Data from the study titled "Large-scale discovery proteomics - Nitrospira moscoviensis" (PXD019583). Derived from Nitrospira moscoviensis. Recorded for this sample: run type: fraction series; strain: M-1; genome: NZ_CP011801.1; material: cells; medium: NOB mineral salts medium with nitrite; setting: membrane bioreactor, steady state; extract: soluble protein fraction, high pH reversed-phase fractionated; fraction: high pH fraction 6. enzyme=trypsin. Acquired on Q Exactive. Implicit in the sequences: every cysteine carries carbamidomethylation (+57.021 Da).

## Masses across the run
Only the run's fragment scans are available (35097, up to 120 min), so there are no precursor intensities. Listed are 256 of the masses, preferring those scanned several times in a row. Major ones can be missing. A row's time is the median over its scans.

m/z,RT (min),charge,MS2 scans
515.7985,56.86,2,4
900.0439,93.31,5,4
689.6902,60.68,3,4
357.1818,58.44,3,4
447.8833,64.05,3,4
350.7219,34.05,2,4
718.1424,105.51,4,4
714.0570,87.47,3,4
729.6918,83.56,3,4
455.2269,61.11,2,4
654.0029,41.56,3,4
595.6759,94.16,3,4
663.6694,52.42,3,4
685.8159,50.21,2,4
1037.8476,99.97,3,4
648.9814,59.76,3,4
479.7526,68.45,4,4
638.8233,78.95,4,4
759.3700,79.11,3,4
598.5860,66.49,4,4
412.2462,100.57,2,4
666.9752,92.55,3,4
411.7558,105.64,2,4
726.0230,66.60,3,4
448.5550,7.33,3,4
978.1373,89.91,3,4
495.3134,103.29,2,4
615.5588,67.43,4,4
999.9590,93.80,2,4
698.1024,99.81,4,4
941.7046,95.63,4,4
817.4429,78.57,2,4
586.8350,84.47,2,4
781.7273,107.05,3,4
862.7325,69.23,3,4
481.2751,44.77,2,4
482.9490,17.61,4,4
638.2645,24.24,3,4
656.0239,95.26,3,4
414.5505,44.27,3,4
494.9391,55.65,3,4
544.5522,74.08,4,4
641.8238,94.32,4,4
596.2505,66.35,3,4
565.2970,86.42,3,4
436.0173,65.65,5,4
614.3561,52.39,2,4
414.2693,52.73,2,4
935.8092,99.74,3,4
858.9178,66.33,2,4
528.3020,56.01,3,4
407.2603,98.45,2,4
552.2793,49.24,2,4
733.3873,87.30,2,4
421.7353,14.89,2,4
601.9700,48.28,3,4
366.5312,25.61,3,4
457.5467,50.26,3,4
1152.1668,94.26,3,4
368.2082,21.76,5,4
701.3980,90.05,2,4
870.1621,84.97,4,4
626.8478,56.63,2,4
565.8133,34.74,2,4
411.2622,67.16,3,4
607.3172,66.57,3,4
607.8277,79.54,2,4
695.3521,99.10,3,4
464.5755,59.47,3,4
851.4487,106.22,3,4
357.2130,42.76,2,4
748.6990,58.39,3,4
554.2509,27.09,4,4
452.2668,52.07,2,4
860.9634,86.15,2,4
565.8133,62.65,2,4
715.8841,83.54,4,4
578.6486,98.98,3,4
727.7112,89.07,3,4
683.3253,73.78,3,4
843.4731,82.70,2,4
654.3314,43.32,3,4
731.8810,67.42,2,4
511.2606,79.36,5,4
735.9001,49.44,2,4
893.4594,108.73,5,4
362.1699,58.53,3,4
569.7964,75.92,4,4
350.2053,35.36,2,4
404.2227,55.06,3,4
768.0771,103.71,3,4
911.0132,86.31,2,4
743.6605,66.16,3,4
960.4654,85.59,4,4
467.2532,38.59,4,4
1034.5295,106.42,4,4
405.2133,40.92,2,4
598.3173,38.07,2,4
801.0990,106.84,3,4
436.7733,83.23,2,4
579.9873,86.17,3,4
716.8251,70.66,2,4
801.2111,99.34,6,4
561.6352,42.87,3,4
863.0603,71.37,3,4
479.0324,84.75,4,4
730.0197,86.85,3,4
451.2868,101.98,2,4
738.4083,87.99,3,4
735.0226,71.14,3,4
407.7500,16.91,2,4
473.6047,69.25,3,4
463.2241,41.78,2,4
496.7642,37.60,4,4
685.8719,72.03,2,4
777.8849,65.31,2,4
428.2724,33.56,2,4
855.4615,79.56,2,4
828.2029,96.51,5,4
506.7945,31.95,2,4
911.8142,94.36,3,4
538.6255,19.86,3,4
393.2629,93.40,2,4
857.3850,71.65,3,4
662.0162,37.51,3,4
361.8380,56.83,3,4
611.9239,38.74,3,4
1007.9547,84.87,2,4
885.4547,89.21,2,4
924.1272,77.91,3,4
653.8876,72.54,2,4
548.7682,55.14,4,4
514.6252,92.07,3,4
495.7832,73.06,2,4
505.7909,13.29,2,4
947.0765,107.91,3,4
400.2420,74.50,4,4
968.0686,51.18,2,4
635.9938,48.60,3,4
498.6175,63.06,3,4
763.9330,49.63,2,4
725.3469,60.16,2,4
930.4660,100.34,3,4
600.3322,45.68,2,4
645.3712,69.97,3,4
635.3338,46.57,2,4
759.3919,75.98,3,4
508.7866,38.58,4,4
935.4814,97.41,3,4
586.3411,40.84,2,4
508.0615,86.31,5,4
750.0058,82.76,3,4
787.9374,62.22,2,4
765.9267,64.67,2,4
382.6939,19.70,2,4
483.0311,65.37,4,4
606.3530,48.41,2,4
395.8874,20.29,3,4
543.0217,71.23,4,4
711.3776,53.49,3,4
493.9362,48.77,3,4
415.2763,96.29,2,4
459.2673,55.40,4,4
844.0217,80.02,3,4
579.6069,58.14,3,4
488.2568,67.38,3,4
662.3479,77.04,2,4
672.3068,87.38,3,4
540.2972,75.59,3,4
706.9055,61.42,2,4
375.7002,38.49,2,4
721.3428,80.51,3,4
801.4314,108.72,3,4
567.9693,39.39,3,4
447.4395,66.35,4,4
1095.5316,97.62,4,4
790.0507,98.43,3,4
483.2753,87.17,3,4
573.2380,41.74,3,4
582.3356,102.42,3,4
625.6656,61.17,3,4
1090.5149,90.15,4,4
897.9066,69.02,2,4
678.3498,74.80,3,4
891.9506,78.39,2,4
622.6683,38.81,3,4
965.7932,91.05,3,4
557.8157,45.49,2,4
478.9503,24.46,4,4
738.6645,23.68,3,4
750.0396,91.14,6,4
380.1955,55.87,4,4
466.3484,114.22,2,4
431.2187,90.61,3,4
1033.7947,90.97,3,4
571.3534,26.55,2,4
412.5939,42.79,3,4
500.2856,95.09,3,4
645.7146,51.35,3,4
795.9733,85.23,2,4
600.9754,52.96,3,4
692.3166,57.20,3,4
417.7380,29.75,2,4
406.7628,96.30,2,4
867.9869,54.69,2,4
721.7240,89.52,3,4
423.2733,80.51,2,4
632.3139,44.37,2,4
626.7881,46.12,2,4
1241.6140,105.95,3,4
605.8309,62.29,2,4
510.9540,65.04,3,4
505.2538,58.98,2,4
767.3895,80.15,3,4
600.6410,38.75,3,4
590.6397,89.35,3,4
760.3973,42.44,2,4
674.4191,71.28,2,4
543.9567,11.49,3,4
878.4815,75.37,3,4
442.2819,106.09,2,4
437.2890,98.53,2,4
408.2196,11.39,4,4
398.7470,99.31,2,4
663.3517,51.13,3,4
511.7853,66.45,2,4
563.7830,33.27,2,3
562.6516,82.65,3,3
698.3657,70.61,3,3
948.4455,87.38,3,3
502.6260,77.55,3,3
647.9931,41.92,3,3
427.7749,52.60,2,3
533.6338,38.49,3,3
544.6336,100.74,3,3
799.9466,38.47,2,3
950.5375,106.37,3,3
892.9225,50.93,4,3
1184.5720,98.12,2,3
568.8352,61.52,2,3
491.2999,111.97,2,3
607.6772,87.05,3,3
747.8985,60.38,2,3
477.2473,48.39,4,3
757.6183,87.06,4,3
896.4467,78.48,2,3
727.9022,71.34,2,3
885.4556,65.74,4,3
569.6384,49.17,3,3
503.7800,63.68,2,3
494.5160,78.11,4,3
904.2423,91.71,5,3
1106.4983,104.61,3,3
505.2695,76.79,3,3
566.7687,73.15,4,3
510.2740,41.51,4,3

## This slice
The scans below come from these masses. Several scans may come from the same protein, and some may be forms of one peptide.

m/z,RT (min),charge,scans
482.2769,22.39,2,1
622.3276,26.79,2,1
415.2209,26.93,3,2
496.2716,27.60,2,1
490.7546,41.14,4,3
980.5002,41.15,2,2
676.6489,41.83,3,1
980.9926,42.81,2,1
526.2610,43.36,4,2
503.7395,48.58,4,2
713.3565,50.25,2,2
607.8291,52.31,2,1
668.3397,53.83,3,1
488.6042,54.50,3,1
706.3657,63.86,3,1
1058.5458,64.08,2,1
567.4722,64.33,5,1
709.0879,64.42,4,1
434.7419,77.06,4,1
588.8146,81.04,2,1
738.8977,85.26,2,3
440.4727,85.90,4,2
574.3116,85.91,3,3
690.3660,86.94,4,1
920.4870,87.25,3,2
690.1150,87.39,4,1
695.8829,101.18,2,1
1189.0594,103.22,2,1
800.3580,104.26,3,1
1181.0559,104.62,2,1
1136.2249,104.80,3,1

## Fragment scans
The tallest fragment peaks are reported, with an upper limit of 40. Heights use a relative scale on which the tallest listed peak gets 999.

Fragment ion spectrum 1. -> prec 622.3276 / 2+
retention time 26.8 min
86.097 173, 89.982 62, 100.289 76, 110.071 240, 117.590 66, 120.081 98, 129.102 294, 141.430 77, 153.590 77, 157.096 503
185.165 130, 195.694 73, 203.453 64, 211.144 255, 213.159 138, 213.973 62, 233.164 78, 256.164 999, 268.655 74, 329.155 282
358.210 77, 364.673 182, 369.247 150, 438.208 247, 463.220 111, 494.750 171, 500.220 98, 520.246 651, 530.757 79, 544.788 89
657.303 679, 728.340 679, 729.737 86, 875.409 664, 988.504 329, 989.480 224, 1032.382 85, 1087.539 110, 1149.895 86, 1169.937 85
Candidates, best first:
1. GVVLFAHGSGSGR [0.99]
Protein: AB hydrolase-1 domain-containing protein (NITMOv2_3837, A0A0K2GH09)
Identified fragments:
- immonium L/I, 86.097
- immonium H, 110.071
- immonium F, 120.081
- a2, 129.102
- b2, 157.096
- internal-VL-CO, 185.165
- internal-VL, 213.159
- b3, 256.164
- y7(2+), 329.155
- y8(2+), 364.673
- b4, 369.247
- y9(2+), 438.208
- y5, 463.220
- y10(2+), 494.750
- y6, 520.246
- y7, 657.303
- y8, 728.340
- y9, 875.409

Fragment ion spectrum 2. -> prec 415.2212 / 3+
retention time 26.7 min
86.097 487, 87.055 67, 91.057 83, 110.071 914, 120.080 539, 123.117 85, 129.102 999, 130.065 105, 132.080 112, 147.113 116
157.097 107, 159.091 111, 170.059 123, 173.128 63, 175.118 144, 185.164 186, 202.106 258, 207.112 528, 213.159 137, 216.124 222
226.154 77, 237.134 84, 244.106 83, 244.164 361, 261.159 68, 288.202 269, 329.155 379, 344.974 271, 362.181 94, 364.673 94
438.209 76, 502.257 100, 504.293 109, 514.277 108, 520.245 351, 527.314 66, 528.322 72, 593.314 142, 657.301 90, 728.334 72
The same neutral mass as scan 1, in a different charge state and at about the same time. Recurring here: scan 1's b2, y6, y7, y7(2+), y8, y8(2+) and y9(2+).
Candidates, best first:
1. GVVLFAHGSGSGR [0.99]
Protein: AB hydrolase-1 domain-containing protein (NITMOv2_3837, A0A0K2GH09)
Identified fragments:
- immonium L/I, 86.097
- immonium H, 110.071
- immonium F, 120.080
- a2, 129.102
- b2, 157.097
- y1, 175.118
- internal-VL-CO, 185.164
- internal-VL, 213.159
- internal-LF, 261.159
- y7(2+), 329.155
- y8(2+), 364.673
- y9(2+), 438.209
- y6, 520.245
- y7, 657.301
- y8, 728.334

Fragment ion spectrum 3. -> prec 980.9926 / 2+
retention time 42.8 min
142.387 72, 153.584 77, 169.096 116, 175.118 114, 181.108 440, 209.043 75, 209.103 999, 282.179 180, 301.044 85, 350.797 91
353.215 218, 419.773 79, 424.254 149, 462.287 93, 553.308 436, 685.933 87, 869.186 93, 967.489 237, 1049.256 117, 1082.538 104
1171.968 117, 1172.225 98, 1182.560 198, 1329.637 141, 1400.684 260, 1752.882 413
Candidates, best first:
1. HAPALAAFTNPTTN(deam)SYKR [0.90]
Protein: Glutamine synthetase (glnA, A0A0K2G9R8)
Identified fragments:
- internal-AP, 169.096
- y1, 175.118
- a2, 181.108
- b2, 209.103
- internal-PAL, 282.179
- internal-APAL, 353.215
- internal-PALAA, 424.254
- y4, 553.308
- y8, 967.489
- y10, 1182.560
- y11, 1329.637
- y12, 1400.684
- y16, 1752.882

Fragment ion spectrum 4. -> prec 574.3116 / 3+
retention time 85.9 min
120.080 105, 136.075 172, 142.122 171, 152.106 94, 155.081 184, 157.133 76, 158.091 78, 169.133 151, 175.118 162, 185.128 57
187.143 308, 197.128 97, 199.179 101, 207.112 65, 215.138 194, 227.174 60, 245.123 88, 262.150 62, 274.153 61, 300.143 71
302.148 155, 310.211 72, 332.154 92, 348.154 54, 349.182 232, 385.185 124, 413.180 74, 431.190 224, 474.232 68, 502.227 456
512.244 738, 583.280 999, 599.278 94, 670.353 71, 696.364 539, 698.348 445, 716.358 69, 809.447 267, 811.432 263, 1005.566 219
Candidates, best first:
1. LTPGFEAPVLLAYSSR [0.99]
Protein: Glutamine synthetase (glnA, A0A0K2G9R8)
Identified fragments:
- immonium F, 120.080
- immonium Y, 136.075
- internal-PG, 155.081
- internal-LA-CO, 157.133
- y1-NH3, 158.091
- y1, 175.118
- internal-LA, 185.128
- a2, 187.143
- b2-H2O, 197.128
- internal-LL-CO, 199.179
- b2, 215.138
- internal-LL, 227.174
- y2-NH3, 245.123
- y2, 262.150
- internal-PGF, 302.148
- internal-PVL, 310.211
- y3-NH3, 332.154
- internal-FEA, 348.154
- y3, 349.182
- internal-PGFE, 431.190
- internal-PGFEA, 502.227
- y4, 512.244
- y5, 583.280
- internal-PGFEAP, 599.278
- y6, 696.364
- b7-H2O, 698.348
- b7, 716.358
- y7, 809.447
- y9, 1005.566

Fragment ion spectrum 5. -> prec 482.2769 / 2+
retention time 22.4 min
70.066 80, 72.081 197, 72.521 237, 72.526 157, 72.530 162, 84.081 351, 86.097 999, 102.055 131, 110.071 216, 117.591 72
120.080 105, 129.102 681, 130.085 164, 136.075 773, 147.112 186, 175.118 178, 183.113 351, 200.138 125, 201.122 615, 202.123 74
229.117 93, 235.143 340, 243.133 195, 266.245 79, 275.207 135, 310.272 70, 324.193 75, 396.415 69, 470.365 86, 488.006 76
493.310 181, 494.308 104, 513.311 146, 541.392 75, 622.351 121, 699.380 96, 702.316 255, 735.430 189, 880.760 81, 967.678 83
Candidates, best first:
1. EVLEFAKK [0.99]
Protein: Glutamine synthetase (glnA, A0A0K2G9R8)
Identified fragments:
- immonium V, 72.081
- immonium K-NH3, 84.081
- immonium L/I, 86.097
- a1, 102.055
- immonium F, 120.080
- y1-H2O, 129.102
- y1-NH3, 130.085
- y1, 147.112
- a2, 201.122
- b2, 229.117
- y2, 275.207
- b3-H2O, 324.193
- y4, 493.310
- y5, 622.351
- y6, 735.430

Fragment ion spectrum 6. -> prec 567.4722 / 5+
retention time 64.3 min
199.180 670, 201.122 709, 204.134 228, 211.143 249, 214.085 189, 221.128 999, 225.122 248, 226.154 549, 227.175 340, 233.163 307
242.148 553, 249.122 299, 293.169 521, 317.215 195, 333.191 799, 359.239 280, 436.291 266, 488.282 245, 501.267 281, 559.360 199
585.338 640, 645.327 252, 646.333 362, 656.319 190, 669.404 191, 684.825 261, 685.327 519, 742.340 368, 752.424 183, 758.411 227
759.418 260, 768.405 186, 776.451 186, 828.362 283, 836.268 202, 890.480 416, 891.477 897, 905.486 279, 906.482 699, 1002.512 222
Candidates, best first:
1. TVTFM(ox)PKPIFGDN(deam)GSGMHTHQSIWK [0.90]
Protein: Glutamine synthetase (glnA, A0A0K2G9R8)
Identified fragments:
- b2, 201.122
- y2, 333.191
- y11(2+), 656.319
- y12(2+), 684.825
- y13(2+), 742.340
- y15(2+), 828.362

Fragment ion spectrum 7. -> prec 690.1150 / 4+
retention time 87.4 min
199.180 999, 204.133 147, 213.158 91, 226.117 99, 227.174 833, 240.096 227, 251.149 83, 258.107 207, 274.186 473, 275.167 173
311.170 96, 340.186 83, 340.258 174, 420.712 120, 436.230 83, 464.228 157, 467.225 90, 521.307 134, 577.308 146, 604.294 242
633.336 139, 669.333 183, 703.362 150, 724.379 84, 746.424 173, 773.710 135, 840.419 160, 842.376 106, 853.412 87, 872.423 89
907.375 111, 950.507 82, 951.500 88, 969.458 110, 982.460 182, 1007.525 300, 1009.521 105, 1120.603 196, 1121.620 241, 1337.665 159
Candidates, best first:
1. LIIVPGATHLFEEPGTLEHVAEEAGK [0.90]
Protein: AB hydrolase-1 domain-containing protein (NITMOv2_3837, A0A0K2GH09)
Identified fragments:
- a2, 199.180
- y2, 204.133
- internal-IV, 213.158
- internal-PGA, 226.117
- b2, 227.174
- internal-EAG-H2O, 240.096
- internal-HL, 251.149
- internal-EAG, 258.107
- y3, 275.167
- b3, 340.258
- y8(2+), 420.712
- internal-PGATHL, 577.308
- y6, 604.294
- y13(2+), 669.333
- y7, 703.362
- y22(3+), 773.710
- y8, 840.419
- b18-H2O(2+), 950.507
- y9, 969.458
- y13, 1337.665

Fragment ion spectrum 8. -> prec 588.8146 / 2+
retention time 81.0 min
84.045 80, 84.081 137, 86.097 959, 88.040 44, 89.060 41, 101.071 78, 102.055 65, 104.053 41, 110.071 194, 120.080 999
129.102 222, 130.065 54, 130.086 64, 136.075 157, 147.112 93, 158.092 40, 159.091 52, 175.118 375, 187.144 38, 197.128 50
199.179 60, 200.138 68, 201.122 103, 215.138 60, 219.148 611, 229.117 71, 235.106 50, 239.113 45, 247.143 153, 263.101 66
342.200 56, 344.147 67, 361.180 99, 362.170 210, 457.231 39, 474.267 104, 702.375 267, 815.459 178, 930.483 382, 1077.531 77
Candidates, best first:
1. VFDIDLLADR [0.99]
Protein: AB hydrolase-1 domain-containing protein (NITMOv2_3837, A0A0K2GH09)
Identified fragments:
- immonium L/I, 86.097
- immonium D, 88.040
- immonium F, 120.080
- y1-NH3, 158.092
- y1, 175.118
- internal-DI-CO, 201.122
- a2, 219.148
- internal-DI, 229.117
- internal-FD-CO, 235.106
- b2, 247.143
- internal-FD, 263.101
- internal-IDL, 342.200
- y3, 361.180
- b3, 362.170
- y4, 474.267
- y6, 702.375
- y7, 815.459
- y8, 930.483

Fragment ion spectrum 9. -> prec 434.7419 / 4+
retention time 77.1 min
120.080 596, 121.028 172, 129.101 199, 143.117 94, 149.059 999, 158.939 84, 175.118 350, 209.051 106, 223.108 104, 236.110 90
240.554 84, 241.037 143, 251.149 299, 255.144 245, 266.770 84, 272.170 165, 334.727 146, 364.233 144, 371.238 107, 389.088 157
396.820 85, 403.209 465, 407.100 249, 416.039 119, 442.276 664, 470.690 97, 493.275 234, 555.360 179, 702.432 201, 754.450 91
Candidates, best first:
1. LHLEVGDAAQFIAVPR [0.99]
Protein: Putative Acriflavine resistance protein A (NITMOv2_2411, A0A0K2GCZ0)
Identified fragments:
- immonium F, 120.080
- y1, 175.118
- b2, 251.149
- y2-NH3, 255.144
- y2, 272.170
- b3, 364.233
- y3, 371.238
- y4, 442.276
- b4, 493.275
- y5, 555.360
- y6, 702.432

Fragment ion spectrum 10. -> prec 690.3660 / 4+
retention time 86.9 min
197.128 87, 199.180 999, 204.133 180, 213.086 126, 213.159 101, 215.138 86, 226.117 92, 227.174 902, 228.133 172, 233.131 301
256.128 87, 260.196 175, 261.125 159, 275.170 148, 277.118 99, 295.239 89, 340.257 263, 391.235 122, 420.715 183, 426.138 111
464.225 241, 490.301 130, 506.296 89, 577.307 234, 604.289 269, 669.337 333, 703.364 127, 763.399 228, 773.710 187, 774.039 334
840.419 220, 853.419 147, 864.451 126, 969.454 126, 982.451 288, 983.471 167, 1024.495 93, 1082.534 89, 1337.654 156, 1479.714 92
Candidates, best first:
1. LIIVPGATHLFEEPGTLEHVAEEAGK at M+1 [0.90]
Protein: AB hydrolase-1 domain-containing protein (NITMOv2_3837, A0A0K2GH09)
Identified fragments:
- internal-VP, 197.128
- a2, 199.180
- y2, 204.133
- internal-IV, 213.159
- internal-TL, 215.138
- internal-PGA, 226.117
- b2, 227.174
- internal-PGT, 256.128
- y3, 275.170
- internal-FE, 277.118
- b3, 340.257
- y8(2+), 420.715
- internal-PGATH, 464.225
- internal-PGATHL, 577.307
- y6, 604.289
- y13(2+), 669.337
- y7, 703.364
- y22(3+), 773.710
- y22(3+) M+1, 774.039
- y8, 840.419
- y9, 969.454
- y10, 1082.534
- y13, 1337.654

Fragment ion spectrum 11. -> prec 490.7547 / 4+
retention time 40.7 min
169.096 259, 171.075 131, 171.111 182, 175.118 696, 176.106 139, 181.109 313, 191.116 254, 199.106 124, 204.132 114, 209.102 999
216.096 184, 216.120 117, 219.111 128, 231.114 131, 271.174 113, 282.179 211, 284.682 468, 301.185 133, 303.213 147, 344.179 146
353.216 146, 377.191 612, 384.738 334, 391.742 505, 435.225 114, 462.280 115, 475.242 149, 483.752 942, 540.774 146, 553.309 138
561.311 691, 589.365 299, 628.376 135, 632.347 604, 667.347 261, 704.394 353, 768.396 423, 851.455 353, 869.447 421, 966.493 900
Against scan 3, the neutral mass is about 0.98 Da lighter. Shared peaks include scan 3's b2, y1 and y4. Moved by the same mass: that scan's y8 to 966.493.
Candidates, best first:
1. HAPALAAFTNPTTNSYKR [0.99]
Protein: Glutamine synthetase (glnA, A0A0K2G9R8)
Identified fragments:
- internal-AP, 169.096
- internal-PT-CO, 171.111
- y1, 175.118
- a2, 181.109
- internal-AF-CO, 191.116
- internal-PT, 199.106
- b2, 209.102
- internal-TN, 216.096
- internal-AF, 219.111
- internal-PAL, 282.179
- y2, 303.213
- internal-APAL, 353.216
- b4, 377.191
- y7(2+), 435.225
- y8-NH3(2+), 475.242
- y8(2+), 483.752
- y9(2+), 540.774
- y4, 553.309
- b6, 561.311
- b7, 632.347
- y5, 667.347
- y6, 768.396
- y7, 869.447
- y8, 966.493

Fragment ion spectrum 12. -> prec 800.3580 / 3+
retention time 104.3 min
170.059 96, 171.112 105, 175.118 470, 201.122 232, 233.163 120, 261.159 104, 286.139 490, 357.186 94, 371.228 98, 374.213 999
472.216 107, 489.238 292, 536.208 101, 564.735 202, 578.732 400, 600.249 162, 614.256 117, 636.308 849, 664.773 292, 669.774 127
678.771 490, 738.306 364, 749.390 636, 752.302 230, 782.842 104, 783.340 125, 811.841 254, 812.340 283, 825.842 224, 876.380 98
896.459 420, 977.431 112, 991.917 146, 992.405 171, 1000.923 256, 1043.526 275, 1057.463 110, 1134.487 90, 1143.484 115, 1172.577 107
Candidates, best first:
1. LGDISYWGPEAEFFIFDQAR with a calcium ion in place of two protons (+37.947 Da) (unlocalised) [0.90]
Protein: Glutamine synthetase (glnA, A0A0K2G9R8)
Identified fragments:
- b2, 171.112
- y1, 175.118
- internal-IS, 201.122
- internal-FI-CO, 233.163
- internal-FI, 261.159
- b3, 286.139
- y3-NH3, 357.186
- y3, 374.213
- y4-NH3, 472.216
- y4, 489.238
- y5, 636.308
- y6, 749.390
- y13(2+), 782.842
- y13(2+) M+1, 783.340
- y7, 896.459
- y16-H2O(2+), 991.917
- y16-NH3(2+), 992.405
- y16(2+), 1000.923
- y8, 1043.526
- y17(2+), 1057.463
- y19-H2O(2+), 1134.487
- y19(2+), 1143.484
- y9, 1172.577

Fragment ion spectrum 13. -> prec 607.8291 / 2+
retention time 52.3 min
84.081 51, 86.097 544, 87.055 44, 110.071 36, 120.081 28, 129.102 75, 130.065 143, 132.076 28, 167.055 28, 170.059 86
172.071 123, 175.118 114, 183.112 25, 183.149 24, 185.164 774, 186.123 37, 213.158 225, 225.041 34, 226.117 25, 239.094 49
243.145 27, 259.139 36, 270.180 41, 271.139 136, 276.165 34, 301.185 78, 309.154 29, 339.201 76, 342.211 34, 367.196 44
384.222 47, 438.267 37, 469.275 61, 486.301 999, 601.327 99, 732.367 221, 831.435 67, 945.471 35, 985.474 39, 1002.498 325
Candidates, best first:
1. LVGNVMDPITR [0.99]
Protein: Glutamine synthetase (glnA, A0A0K2G9R8)
Identified fragments:
- immonium L/I, 86.097
- immonium N, 87.055
- internal-GN, 172.071
- y1, 175.118
- a2, 185.164
- b2, 213.158
- y2-NH3, 259.139
- b3, 270.180
- internal-VGN, 271.139
- y2, 276.165
- b4-NH3, 367.196
- b4, 384.222
- y4-NH3, 469.275
- y4, 486.301
- y5, 601.327
- y6, 732.367
- y7, 831.435
- y8, 945.471
- y9-NH3, 985.474
- y9, 1002.498

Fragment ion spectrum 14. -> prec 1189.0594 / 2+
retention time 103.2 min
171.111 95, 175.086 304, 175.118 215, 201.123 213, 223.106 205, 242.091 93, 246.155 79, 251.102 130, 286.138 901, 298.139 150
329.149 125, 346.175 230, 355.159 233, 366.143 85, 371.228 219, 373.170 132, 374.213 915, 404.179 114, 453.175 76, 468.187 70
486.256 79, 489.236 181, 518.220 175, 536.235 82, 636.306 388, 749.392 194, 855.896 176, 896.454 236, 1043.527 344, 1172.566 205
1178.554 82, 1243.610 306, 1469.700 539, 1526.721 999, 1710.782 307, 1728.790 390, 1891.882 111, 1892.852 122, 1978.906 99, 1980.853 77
Against scan 12, this peptide measures about 21.95 Da lighter. The peaks in common include scan 12's y1, y3, y4, y5, y6, y7, y8 and y9.
Candidates, best first:
1. LGDISYW(ox)GPEAEFFIFDQAR [0.90]
Protein: Glutamine synthetase (glnA, A0A0K2G9R8)
Identified fragments:
- b2, 171.111
- y1, 175.118
- internal-IS, 201.123
- internal-SY-CO, 223.106
- y2, 246.155
- internal-SY, 251.102
- b3, 286.138
- internal-PEA, 298.139
- internal-GPEA, 355.159
- internal-YW(ox), 366.143
- internal-GDIS, 373.170
- y3, 374.213
- internal-SYW(ox), 453.175
- b5, 486.256
- y4, 489.236
- y5, 636.306
- y6, 749.392
- y14-H2O(2+), 855.896
- y7, 896.454
- y8, 1043.527
- y9, 1172.566
- y10, 1243.610
- y12, 1469.700
- y13, 1526.721
- y14-H2O, 1710.782
- y14, 1728.790
- y16, 1978.906

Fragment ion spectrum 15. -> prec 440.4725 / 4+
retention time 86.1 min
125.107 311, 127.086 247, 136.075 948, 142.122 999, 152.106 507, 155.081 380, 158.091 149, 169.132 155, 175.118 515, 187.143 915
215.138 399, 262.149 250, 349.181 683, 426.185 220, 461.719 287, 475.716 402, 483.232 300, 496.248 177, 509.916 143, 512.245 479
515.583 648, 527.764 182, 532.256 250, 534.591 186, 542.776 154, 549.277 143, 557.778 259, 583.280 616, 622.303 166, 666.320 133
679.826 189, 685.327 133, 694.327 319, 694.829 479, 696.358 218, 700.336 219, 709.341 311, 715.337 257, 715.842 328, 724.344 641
Against scan 4, the neutral mass is about 37.95 Da heavier. The peaks in common include scan 4's b2, y1, y2, y3, y4, y5 and y6.
Candidates, best first:
1. LTPGFEAPVLLAYSSR with a calcium ion in place of two protons (+37.947 Da) (unlocalised) [0.90]
Protein: Glutamine synthetase (glnA, A0A0K2G9R8)
Identified fragments:
- internal-PG-CO, 127.086
- immonium Y, 136.075
- internal-PG, 155.081
- y1-NH3, 158.091
- y1, 175.118
- a2, 187.143
- b2, 215.138
- y2, 262.149
- y3, 349.181
- y4, 512.245
- y5, 583.280
- y11(2+), 622.303
- y6, 696.358
- y13-H2O(2+), 715.337
- y13-H2O(2+) M+1, 715.842
- y13(2+), 724.344

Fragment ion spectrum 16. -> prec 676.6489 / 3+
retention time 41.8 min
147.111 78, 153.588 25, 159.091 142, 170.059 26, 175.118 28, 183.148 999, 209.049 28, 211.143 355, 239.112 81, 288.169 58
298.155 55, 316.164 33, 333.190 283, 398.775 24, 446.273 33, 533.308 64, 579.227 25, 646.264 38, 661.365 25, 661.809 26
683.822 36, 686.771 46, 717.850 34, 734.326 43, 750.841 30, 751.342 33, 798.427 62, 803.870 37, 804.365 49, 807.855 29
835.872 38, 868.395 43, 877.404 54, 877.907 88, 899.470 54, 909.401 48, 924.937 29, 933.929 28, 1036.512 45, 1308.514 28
Candidates, best first:
1. PIFGDNGSGM(ox)HTHQSIWK [0.99]
Protein: Glutamine synthetase (glnA, A0A0K2G9R8)
Identified fragments:
- y1, 147.111
- immonium W, 159.091
- a2, 183.148
- b2, 211.143
- internal-HT, 239.112
- y2-NH3, 316.164
- y2, 333.190
- y3, 446.273
- y4, 533.308
- y5, 661.365
- y12-H2O(2+), 683.822
- y6, 798.427
- y15-CH4SO(2+), 803.870
- y15-CH4SO(2+) M+1, 804.365
- y15(2+), 835.872
- y16-CH4SO(2+), 877.404
- y16-CH4SO(2+) M+1, 877.907
- y7, 899.470
- y16(2+), 909.401
- y8, 1036.512

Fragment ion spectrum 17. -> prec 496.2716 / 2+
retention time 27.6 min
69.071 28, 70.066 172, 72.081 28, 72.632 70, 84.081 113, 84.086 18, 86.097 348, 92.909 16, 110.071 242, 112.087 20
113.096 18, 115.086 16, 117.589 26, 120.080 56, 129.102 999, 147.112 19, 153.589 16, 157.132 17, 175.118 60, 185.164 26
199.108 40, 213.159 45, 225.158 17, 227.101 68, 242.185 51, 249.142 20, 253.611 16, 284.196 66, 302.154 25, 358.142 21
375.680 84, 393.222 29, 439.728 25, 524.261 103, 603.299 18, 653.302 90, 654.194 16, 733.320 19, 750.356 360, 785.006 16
Candidates, best first:
1. LKPEMFAR [0.99]
Protein: Putative Acriflavine resistance protein A (NITMOv2_2411, A0A0K2GCZ0)
Identified fragments:
- immonium P, 70.066
- immonium K-NH3, 84.081
- immonium L/I, 86.097
- immonium R-NH3, 112.087
- immonium F, 120.080
- y1, 175.118
- internal-PE-CO, 199.108
- b2-NH3, 225.158
- internal-PE, 227.101
- b2, 242.185
- internal-PEM, 358.142
- y6(2+), 375.680
- y3, 393.222
- y7(2+), 439.728
- y4, 524.261
- y5, 653.302
- y6, 750.356

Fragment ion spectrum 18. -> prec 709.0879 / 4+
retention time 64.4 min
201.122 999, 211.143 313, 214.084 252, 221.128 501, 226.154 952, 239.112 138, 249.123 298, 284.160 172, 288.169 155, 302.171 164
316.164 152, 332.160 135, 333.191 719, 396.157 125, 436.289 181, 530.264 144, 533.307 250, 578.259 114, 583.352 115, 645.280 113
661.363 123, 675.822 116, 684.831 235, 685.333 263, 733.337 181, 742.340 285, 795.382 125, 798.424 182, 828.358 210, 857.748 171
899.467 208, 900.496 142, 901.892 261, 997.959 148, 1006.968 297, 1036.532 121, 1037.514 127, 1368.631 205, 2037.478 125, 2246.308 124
The same neutral mass as scan 6, in a different charge state and at about the same time. Recurring here: that scan's b2, y2, y12(2+), y13(2+) and y15(2+).
Candidates, best first:
1. TVTFM(ox)PKPIFGDN(deam)GSGMHTHQSIWK [0.98]
Protein: Glutamine synthetase (glnA, A0A0K2G9R8)
Identified fragments:
- b2, 201.122
- internal-PI, 211.143
- internal-TF-CO, 221.128
- internal-PK, 226.154
- internal-HT, 239.112
- internal-TF, 249.123
- b3-H2O, 284.160
- b3, 302.171
- y2-NH3, 316.164
- y2, 333.191
- internal-TFM(ox), 396.157
- internal-PKPI, 436.289
- y4, 533.307
- b5-H2O, 578.259
- y5, 661.363
- y12-H2O(2+), 675.822
- y12(2+), 684.831
- y12(2+) M+1, 685.333
- y13-H2O(2+), 733.337
- y13(2+), 742.340
- y6, 798.424
- y15(2+), 828.358
- y7, 899.467
- y16(2+), 901.892
- y18-H2O(2+), 997.959
- y18(2+), 1006.968
- y8, 1036.532
- y12, 1368.631

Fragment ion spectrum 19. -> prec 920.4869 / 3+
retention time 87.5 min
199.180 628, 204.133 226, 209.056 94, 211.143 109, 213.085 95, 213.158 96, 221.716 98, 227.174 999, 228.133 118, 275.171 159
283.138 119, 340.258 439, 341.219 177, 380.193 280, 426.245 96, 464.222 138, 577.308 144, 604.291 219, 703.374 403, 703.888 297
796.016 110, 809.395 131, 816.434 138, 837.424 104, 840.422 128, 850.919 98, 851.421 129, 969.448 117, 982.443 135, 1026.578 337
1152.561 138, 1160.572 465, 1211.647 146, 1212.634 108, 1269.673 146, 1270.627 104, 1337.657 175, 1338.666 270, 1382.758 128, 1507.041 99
Candidates, best first:
1. LIIVPGATHLFEEPGTLEHVAEEAGK at M+2 [0.90]
Protein: AB hydrolase-1 domain-containing protein (NITMOv2_3837, A0A0K2GH09)
Identified fragments:
- a2, 199.180
- y2, 204.133
- internal-IV, 213.158
- b2, 227.174
- y3, 275.171
- b3, 340.258
- internal-LEH, 380.193
- internal-PGATH, 464.222
- internal-PGATHL, 577.308
- y6, 604.291
- y8, 840.422
- y9, 969.448
- y13, 1337.657
- y13 M+1, 1338.666

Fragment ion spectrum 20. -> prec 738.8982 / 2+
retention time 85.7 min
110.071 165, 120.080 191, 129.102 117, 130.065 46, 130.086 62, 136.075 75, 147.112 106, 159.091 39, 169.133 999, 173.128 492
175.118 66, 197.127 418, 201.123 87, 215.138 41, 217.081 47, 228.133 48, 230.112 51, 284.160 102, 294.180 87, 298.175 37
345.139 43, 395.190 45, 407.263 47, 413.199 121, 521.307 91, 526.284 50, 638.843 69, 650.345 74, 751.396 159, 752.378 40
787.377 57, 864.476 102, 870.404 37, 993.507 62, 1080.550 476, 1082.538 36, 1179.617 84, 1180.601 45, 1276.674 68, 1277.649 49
Candidates, best first:
1. SIPVSELTENLFK [0.99]
Protein: Glutamine synthetase (glnA, A0A0K2G9R8)
Identified fragments:
- immonium F, 120.080
- y1-H2O, 129.102
- y1-NH3, 130.086
- y1, 147.112
- internal-PV-CO, 169.133
- a2, 173.128
- internal-PV, 197.127
- b2, 201.123
- internal-LT, 215.138
- internal-SE, 217.081
- internal-NL, 228.133
- internal-PVS, 284.160
- y2, 294.180
- b3, 298.175
- internal-TEN, 345.139
- y3, 407.263
- internal-PVSE, 413.199
- y4, 521.307
- internal-PVSEL, 526.284
- y11(2+), 638.843
- y5, 650.345
- y6, 751.396
- y7, 864.476
- y9, 1080.550
- y10, 1179.617
- y11, 1276.674

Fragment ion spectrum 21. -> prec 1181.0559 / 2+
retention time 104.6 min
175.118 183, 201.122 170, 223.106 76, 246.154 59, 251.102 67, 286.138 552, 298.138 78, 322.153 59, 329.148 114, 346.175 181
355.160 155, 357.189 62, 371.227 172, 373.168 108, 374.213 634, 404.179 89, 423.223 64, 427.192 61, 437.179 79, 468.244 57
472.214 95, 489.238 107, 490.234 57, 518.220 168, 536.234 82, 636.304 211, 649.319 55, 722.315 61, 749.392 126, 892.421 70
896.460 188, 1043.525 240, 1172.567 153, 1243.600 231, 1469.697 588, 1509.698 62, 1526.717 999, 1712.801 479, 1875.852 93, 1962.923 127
Against scan 14, the neutral mass is about 16.01 Da lighter. Recurring here: scan 14's y5, y6, y7, y8, y9, y10, y12 and y13. Moved by the same mass: scan 14's y14 to 1712.801.
Candidates, best first:
1. LGDISYWGPEAEFFIFDQAR [0.98]
Protein: Glutamine synthetase (glnA, A0A0K2G9R8)
Identified fragments:
- y1, 175.118
- internal-IS, 201.122
- internal-SY-CO, 223.106
- y2, 246.154
- internal-SY, 251.102
- b3, 286.138
- internal-PEA, 298.138
- internal-GPEA, 355.160
- y3-NH3, 357.189
- internal-GDIS, 373.168
- y3, 374.213
- internal-SYW, 437.179
- b5-H2O, 468.244
- y4-NH3, 472.214
- y4, 489.238
- y5, 636.304
- b6, 649.319
- y6, 749.392
- b8, 892.421
- y7, 896.460
- y8, 1043.525
- y9, 1172.567
- y10, 1243.600
- y12, 1469.697
- y13-NH3, 1509.698
- y13, 1526.717
- y14, 1712.801
- y15, 1875.852

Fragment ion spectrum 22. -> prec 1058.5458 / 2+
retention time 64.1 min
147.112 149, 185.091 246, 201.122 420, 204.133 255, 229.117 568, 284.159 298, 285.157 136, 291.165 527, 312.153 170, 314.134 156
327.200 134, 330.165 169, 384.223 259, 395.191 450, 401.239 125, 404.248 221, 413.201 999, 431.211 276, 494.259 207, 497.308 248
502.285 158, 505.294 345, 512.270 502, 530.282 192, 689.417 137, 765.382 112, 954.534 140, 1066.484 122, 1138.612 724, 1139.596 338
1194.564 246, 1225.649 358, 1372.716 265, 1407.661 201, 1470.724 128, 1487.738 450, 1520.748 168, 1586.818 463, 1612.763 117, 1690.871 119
Candidates, best first:
1. VETTVVDFSPSHQALTLSGK [0.99]
Protein: Putative Acriflavine resistance protein A (NITMOv2_2411, A0A0K2GCZ0)
Identified fragments:
- y1, 147.112
- internal-SP, 185.091
- a2, 201.122
- y2, 204.133
- b2, 229.117
- y3, 291.165
- b3-H2O, 312.153
- b3, 330.165
- internal-TTVV, 401.239
- y4, 404.248
- b4-H2O, 413.201
- b4, 431.211
- a5, 502.285
- y5, 505.294
- b5-H2O, 512.270
- b5, 530.282
- y7, 689.417
- y9, 954.534
- y11, 1138.612
- y12, 1225.649
- y13, 1372.716
- y14-NH3, 1470.724
- y14, 1487.738
- y15, 1586.818

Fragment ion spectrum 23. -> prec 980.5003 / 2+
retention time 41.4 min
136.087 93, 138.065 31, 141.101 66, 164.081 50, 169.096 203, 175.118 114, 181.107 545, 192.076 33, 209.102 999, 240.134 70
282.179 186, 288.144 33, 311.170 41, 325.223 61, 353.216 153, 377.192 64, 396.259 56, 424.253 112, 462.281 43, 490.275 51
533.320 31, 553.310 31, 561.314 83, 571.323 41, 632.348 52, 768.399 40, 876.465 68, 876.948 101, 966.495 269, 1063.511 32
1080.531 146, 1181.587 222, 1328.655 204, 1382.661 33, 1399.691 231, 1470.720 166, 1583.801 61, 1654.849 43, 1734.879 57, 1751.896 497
The same neutral mass as scan 11, in a different charge state. Recurring here: that scan's b2, b4, b6, b7, y1, y4, y6 and y8.
Candidates, best first:
1. HAPALAAFTNPTTNSYKR [0.99]
Protein: Glutamine synthetase (glnA, A0A0K2G9R8)
Identified fragments:
- internal-AP-CO, 141.101
- internal-AP, 169.096
- y1, 175.118
- a2, 181.107
- b2, 209.102
- internal-APA, 240.134
- internal-PAL, 282.179
- b3-H2O, 288.144
- internal-APAL, 353.216
- b4, 377.192
- internal-PALAA, 424.253
- a5, 462.281
- b5, 490.275
- a6, 533.320
- y4, 553.310
- b6, 561.314
- internal-PALAAF, 571.323
- b7, 632.348
- y6, 768.399
- y8, 966.495
- y9-NH3, 1063.511
- y9, 1080.531
- y10, 1181.587
- y11, 1328.655
- y12-NH3, 1382.661
- y12, 1399.691
- y13, 1470.720
- y14, 1583.801
- y15, 1654.849
- y16-NH3, 1734.879
- y16, 1751.896

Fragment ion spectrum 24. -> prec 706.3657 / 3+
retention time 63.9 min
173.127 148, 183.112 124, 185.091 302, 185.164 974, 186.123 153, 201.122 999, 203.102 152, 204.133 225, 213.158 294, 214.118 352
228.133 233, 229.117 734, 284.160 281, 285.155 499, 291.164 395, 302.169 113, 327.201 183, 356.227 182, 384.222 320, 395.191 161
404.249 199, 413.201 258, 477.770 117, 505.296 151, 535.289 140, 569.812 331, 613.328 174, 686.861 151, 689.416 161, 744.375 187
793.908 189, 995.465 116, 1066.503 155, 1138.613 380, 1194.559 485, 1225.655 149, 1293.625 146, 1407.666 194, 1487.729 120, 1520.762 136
Candidates, best first:
1. VETTVVDFSPSHQALTLSGK at M+1 [0.99]
Protein: Putative Acriflavine resistance protein A (NITMOv2_2411, A0A0K2GCZ0)
Identified fragments:
- internal-SP, 185.091
- y2-H2O, 186.123
- a2, 201.122
- internal-TT, 203.102
- y2, 204.133
- b2, 229.117
- y3, 291.164
- a3, 302.169
- y4, 404.249
- b4-H2O, 413.201
- y9(2+), 477.770
- y5, 505.296
- y11(2+), 569.812
- y12(2+), 613.328
- y13(2+), 686.861
- y7, 689.416
- b7, 744.375
- y15(2+), 793.908
- y11, 1138.613
- y12, 1225.655
- y14, 1487.729

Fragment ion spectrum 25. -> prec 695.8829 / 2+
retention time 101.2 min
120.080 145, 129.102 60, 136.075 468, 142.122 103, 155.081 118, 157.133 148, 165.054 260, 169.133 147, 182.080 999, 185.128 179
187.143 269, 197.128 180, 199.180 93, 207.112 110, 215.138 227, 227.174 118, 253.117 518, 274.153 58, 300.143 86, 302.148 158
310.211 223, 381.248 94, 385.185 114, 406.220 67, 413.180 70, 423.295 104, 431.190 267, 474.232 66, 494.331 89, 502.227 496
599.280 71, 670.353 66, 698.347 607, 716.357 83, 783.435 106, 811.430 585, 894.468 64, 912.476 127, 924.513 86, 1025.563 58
Against scan 4, the neutral mass is about 330.16 Da lighter. The peaks in common include scan 4's b2 and b7. Shifted by that mass: that scan's y4 to 182.080 (y1 here), y5 to 253.117 (y2 here).
Candidates, best first:
1. LTPGFEAPVLLAY [0.99]
Protein: Glutamine synthetase (glnA, A0A0K2G9R8)
Identified fragments:
- immonium F, 120.080
- immonium Y, 136.075
- internal-PG, 155.081
- internal-LA-CO, 157.133
- y1, 182.080
- internal-LA, 185.128
- a2, 187.143
- b2-H2O, 197.128
- internal-LL-CO, 199.180
- b2, 215.138
- internal-LL, 227.174
- y2, 253.117
- internal-PGF, 302.148
- internal-PVL, 310.211
- internal-APVL, 381.248
- internal-PVLL, 423.295
- internal-PGFE, 431.190
- internal-PVLLA, 494.331
- internal-PGFEA, 502.227
- internal-PGFEAP, 599.280
- b7-H2O, 698.347
- b7, 716.357
- b9-H2O, 894.468
- b9, 912.476
- b10, 1025.563

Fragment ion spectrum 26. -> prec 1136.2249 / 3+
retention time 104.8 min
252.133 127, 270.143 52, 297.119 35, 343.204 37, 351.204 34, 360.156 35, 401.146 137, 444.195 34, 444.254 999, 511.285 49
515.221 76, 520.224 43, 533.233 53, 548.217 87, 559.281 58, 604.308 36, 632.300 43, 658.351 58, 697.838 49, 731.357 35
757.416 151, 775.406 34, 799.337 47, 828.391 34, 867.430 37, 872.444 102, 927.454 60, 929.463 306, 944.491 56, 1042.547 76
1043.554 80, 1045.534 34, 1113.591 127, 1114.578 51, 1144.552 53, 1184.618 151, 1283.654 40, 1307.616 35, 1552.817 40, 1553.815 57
Candidates, best first:
1. EGQFAVVNVEAYPGMDFPATVAAIGDVVDPATR [0.90]
Protein: Putative Acriflavine resistance protein A (NITMOv2_2411, A0A0K2GCZ0)
Identified fragments:
- internal-PAT-H2O, 252.133
- internal-PAT, 270.143
- b3-H2O, 297.119
- internal-DFP, 360.156
- internal-PGMD, 401.146
- y4, 444.254
- internal-PATVAA, 511.285
- b5-H2O, 515.221
- b5, 533.233
- internal-PGMDF, 548.217
- y5, 559.281
- a6, 604.308
- b6, 632.300
- y6, 658.351
- y7, 757.416
- b8-NH3, 828.391
- y8, 872.444
- b9-NH3, 927.454
- y9, 929.463
- y10, 1042.547
- y10 M+1, 1043.554
- y11, 1113.591
- b11, 1144.552
- y12, 1184.618
- b12, 1307.616
- y16, 1552.817
- y16 M+1, 1553.815

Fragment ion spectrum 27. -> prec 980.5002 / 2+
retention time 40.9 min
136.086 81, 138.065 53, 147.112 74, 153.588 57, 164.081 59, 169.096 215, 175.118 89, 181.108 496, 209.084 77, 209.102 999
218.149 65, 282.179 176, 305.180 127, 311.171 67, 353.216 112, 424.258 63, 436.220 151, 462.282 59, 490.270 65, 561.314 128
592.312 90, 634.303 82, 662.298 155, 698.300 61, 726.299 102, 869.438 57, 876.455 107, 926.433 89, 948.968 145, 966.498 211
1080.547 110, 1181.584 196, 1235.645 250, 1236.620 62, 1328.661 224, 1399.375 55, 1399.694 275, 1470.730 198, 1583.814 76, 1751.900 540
The same precursor as scan 23 and at about the same time. Recurring here: that scan's y8, y9, y10, y11, y12, y13, y14 and y16.
Candidates, best first:
1. HAPALAAFTNPTTNSYKR [0.99]
Protein: Glutamine synthetase (glnA, A0A0K2G9R8)
Identified fragments:
- internal-AP, 169.096
- y1, 175.118
- a2, 181.108
- b2, 209.102
- internal-PAL, 282.179
- internal-APAL, 353.216
- internal-PALAA, 424.258
- a5, 462.282
- b5, 490.270
- b6, 561.314
- y7, 869.438
- y16(2+), 876.455
- y8, 966.498
- y9, 1080.547
- y10, 1181.584
- y11, 1328.661
- y12, 1399.694
- y13, 1470.730
- y14, 1583.814
- y16, 1751.900
Looks chimeric with: AM(ox)GGQQHPVLGNYGVMSAK/2 at m/z 980.97, with y1 147.112, y2 218.149, y3 305.180, y4 436.220, y6 592.312, b7 726.299, y9 926.433, y12 1235.645

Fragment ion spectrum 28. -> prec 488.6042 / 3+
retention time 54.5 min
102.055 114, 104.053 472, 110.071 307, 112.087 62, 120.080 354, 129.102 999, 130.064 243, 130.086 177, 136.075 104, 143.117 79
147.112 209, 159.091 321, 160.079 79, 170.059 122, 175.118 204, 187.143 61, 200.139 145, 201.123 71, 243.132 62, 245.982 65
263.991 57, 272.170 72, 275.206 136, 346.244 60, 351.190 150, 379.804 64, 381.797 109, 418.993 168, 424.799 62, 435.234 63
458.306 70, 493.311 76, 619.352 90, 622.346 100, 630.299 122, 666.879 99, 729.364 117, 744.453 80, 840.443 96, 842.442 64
Relative to scan 5, the neutral mass is about 500.25 Da heavier. Shared peaks include that scan's y1, y2, y4 and y5. Moved by the same mass: scan 5's b2 to 729.364 (b6 here).
Candidates, best first:
1. MNVREVLEFAKK [0.99]
Protein: Glutamine synthetase (glnA, A0A0K2G9R8)
Identified fragments:
- immonium E, 102.055
- immonium M, 104.053
- immonium R-NH3, 112.087
- immonium F, 120.080
- y1-H2O, 129.102
- y1-NH3, 130.086
- y1, 147.112
- y2, 275.206
- y3, 346.244
- y4, 493.311
- y5, 622.346
- b5, 630.299
- y11(2+), 666.879
- b6, 729.364
- b7, 842.442

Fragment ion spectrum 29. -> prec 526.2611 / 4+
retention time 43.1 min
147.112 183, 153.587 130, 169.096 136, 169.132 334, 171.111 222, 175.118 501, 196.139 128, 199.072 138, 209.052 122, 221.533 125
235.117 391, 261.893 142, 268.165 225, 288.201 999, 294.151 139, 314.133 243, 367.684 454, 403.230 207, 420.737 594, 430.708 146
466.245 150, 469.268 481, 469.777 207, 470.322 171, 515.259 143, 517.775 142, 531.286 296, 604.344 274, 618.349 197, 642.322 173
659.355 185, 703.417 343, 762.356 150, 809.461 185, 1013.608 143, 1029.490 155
Candidates, best first:
1. HKEGYFPVAPTDTQQDIR [0.90]
Protein: Glutamine synthetase (glnA, A0A0K2G9R8)
Identified fragments:
- y1, 175.118
- internal-PVA, 268.165
- y2, 288.201
- internal-PTD, 314.133
- y3, 403.230
- b9(2+), 515.259
- y4, 531.286
- y5-NH3, 642.322
- y5, 659.355
- b6, 762.356

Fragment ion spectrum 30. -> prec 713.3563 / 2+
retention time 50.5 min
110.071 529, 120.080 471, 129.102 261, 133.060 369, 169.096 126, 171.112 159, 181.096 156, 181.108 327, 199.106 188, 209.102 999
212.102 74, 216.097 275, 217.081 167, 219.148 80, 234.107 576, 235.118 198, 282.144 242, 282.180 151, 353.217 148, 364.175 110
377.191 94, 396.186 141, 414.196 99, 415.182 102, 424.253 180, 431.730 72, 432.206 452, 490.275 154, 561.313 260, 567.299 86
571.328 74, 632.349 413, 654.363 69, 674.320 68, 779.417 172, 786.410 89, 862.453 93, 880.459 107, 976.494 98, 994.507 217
Against scan 27, this peptide measures about 534.29 Da lighter. Shared peaks include that scan's b2, b5 and b6. Shifted by that mass: that scan's y8 to 432.206 (y4 here).
Candidates, best first:
1. HAPALAAFTNPTTN [0.99]
Protein: Glutamine synthetase (glnA, A0A0K2G9R8)
Identified fragments:
- immonium H, 110.071
- immonium F, 120.080
- y1, 133.060
- internal-AP, 169.096
- internal-PT-CO, 171.112
- internal-PT-H2O, 181.096
- a2, 181.108
- internal-PT, 199.106
- b2, 209.102
- internal-NP, 212.102
- y2-H2O, 216.097
- y2-NH3, 217.081
- y2, 234.107
- internal-PAL, 282.180
- internal-APAL, 353.217
- b4, 377.191
- y4-H2O, 414.196
- y4-NH3, 415.182
- internal-PALAA, 424.253
- b9-H2O(2+), 431.730
- y4, 432.206
- b5, 490.275
- b6, 561.313
- b7, 632.349
- b8, 779.417
- b9-H2O, 862.453
- b9, 880.459
- b10-H2O, 976.494
- b10, 994.507

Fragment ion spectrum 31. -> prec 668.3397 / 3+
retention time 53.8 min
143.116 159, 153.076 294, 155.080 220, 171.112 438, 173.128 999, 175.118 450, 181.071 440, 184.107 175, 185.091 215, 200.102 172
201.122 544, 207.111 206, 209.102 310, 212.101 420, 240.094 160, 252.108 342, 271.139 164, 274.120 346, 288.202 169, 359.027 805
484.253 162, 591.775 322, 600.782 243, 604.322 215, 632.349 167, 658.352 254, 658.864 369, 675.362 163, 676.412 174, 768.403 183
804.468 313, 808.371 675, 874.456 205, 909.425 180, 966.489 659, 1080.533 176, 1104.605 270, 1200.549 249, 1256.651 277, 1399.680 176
Candidates, best first:
1. (carb)-HAPALAAFTNPTTNSYKR [0.35]
Protein: Glutamine synthetase (glnA, A0A0K2G9R8), if the peptide is right
Identified fragments:
- a1, 153.076
- y1, 175.118
- b1, 181.071
- b2, 252.108
- b6, 604.322
- b7, 675.362
- y6, 768.403
- y8, 966.489
- y9, 1080.533
- y12, 1399.680

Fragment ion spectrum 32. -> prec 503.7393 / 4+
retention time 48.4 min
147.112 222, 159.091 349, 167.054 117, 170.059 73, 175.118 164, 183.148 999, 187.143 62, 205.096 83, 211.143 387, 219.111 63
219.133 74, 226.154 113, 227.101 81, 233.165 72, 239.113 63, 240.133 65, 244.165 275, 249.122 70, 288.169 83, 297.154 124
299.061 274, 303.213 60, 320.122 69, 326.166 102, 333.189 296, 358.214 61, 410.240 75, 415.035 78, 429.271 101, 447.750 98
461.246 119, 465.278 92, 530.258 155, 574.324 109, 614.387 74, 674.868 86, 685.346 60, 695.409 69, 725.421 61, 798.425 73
Against scan 16, this peptide measures about 16.00 Da lighter. Recurring here: scan 16's b2, y1, y2 and y6.
Candidates, best first:
1. PIFGDNGSGMHTHQSIWK [0.85]
Protein: Glutamine synthetase (glnA, A0A0K2G9R8)
Identified fragments:
- y1, 147.112
- immonium W, 159.091
- a2, 183.148
- internal-FG, 205.096
- b2, 211.143
- internal-HT, 239.113
- internal-FGD, 320.122
- y2, 333.189
- b3, 358.214
- b5, 530.258
- y6, 798.425

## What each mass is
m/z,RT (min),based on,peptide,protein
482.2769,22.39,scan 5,EVLEFAKK,glnA
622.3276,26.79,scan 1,GVVLFAHGSGSGR,AB hydrolase-1 domain-containing protein (A0A0K2GH09)
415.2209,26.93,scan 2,GVVLFAHGSGSGR,AB hydrolase-1 domain-containing protein (A0A0K2GH09)
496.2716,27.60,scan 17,LKPEMFAR,Putative Acriflavine resistance protein A (A0A0K2GCZ0)
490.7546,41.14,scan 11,HAPALAAFTNPTTNSYKR,glnA
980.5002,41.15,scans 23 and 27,HAPALAAFTNPTTNSYKR,glnA
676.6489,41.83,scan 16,PIFGDNGSGM(ox)HTHQSIWK,glnA
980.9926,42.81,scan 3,HAPALAAFTNPTTN(deam)SYKR,glnA
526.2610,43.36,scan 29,HKEGYFPVAPTDTQQDIR,glnA
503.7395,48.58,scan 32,PIFGDNGSGMHTHQSIWK,glnA
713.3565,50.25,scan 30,HAPALAAFTNPTTN,glnA
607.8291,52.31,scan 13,LVGNVMDPITR,glnA
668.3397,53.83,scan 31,(carb)-HAPALAAFTNPTTNSYKR (only a guess),"glnA, if the peptide is right"
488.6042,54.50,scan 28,MNVREVLEFAKK,glnA
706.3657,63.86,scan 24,VETTVVDFSPSHQALTLSGK at M+1,Putative Acriflavine resistance protein A (A0A0K2GCZ0)
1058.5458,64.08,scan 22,VETTVVDFSPSHQALTLSGK,Putative Acriflavine resistance protein A (A0A0K2GCZ0)
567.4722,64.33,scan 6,TVTFM(ox)PKPIFGDN(deam)GSGMHTHQSIWK,glnA
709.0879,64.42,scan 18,TVTFM(ox)PKPIFGDN(deam)GSGMHTHQSIWK,glnA
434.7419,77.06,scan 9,LHLEVGDAAQFIAVPR,Putative Acriflavine resistance protein A (A0A0K2GCZ0)
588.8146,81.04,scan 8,VFDIDLLADR,AB hydrolase-1 domain-containing protein (A0A0K2GH09)
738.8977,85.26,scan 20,SIPVSELTENLFK,glnA
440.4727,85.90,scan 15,"LTPGFEAPVLLAYSSR and a calcium ion in place of two protons (+37.947 Da), position not fixed by the fragments",glnA
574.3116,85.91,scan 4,LTPGFEAPVLLAYSSR,glnA
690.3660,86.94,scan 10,LIIVPGATHLFEEPGTLEHVAEEAGK at M+1,AB hydrolase-1 domain-containing protein (A0A0K2GH09)
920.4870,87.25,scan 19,LIIVPGATHLFEEPGTLEHVAEEAGK at M+2,AB hydrolase-1 domain-containing protein (A0A0K2GH09)
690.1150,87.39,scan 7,LIIVPGATHLFEEPGTLEHVAEEAGK,AB hydrolase-1 domain-containing protein (A0A0K2GH09)
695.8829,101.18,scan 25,LTPGFEAPVLLAY,glnA
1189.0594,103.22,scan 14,LGDISYW(ox)GPEAEFFIFDQAR,glnA
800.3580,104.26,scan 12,"LGDISYWGPEAEFFIFDQAR and a calcium ion in place of two protons (+37.947 Da), position not fixed by the fragments",glnA
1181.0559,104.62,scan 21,LGDISYWGPEAEFFIFDQAR,glnA
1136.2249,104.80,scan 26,EGQFAVVNVEAYPGMDFPATVAAIGDVVDPATR,Putative Acriflavine resistance protein A (A0A0K2GCZ0)

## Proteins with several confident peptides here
- Scans 1, 2, 7, 8, 10 and 19: 3 peptides of AB hydrolase-1 domain-containing protein (NITMOv2_3837, A0A0K2GH09). These scans cover residues 29-41, 77-86 and 180-205 of its 212 residues.
- Scans 3, 4, 5, 6, 11, 12, 13, 14, 15, 16, 18, 20, 21, 23, 25, 27, 28, 29, 30 and 32: 12 peptides of Glutamine synthetase (glnA, A0A0K2G9R8). These scans cover residues 1-12, 33-45, 88-98, 121-140, 174-191, 251-275 and 303-336 of its 469 residues. Scan 31 may belong here too.
- Scans 9, 17, 22, 24 and 26: 4 peptides of Putative Acriflavine resistance protein A (NITMOv2_2411, A0A0K2GCZ0). These scans cover residues 59-78, 258-290 and 305-328 of its 392 residues.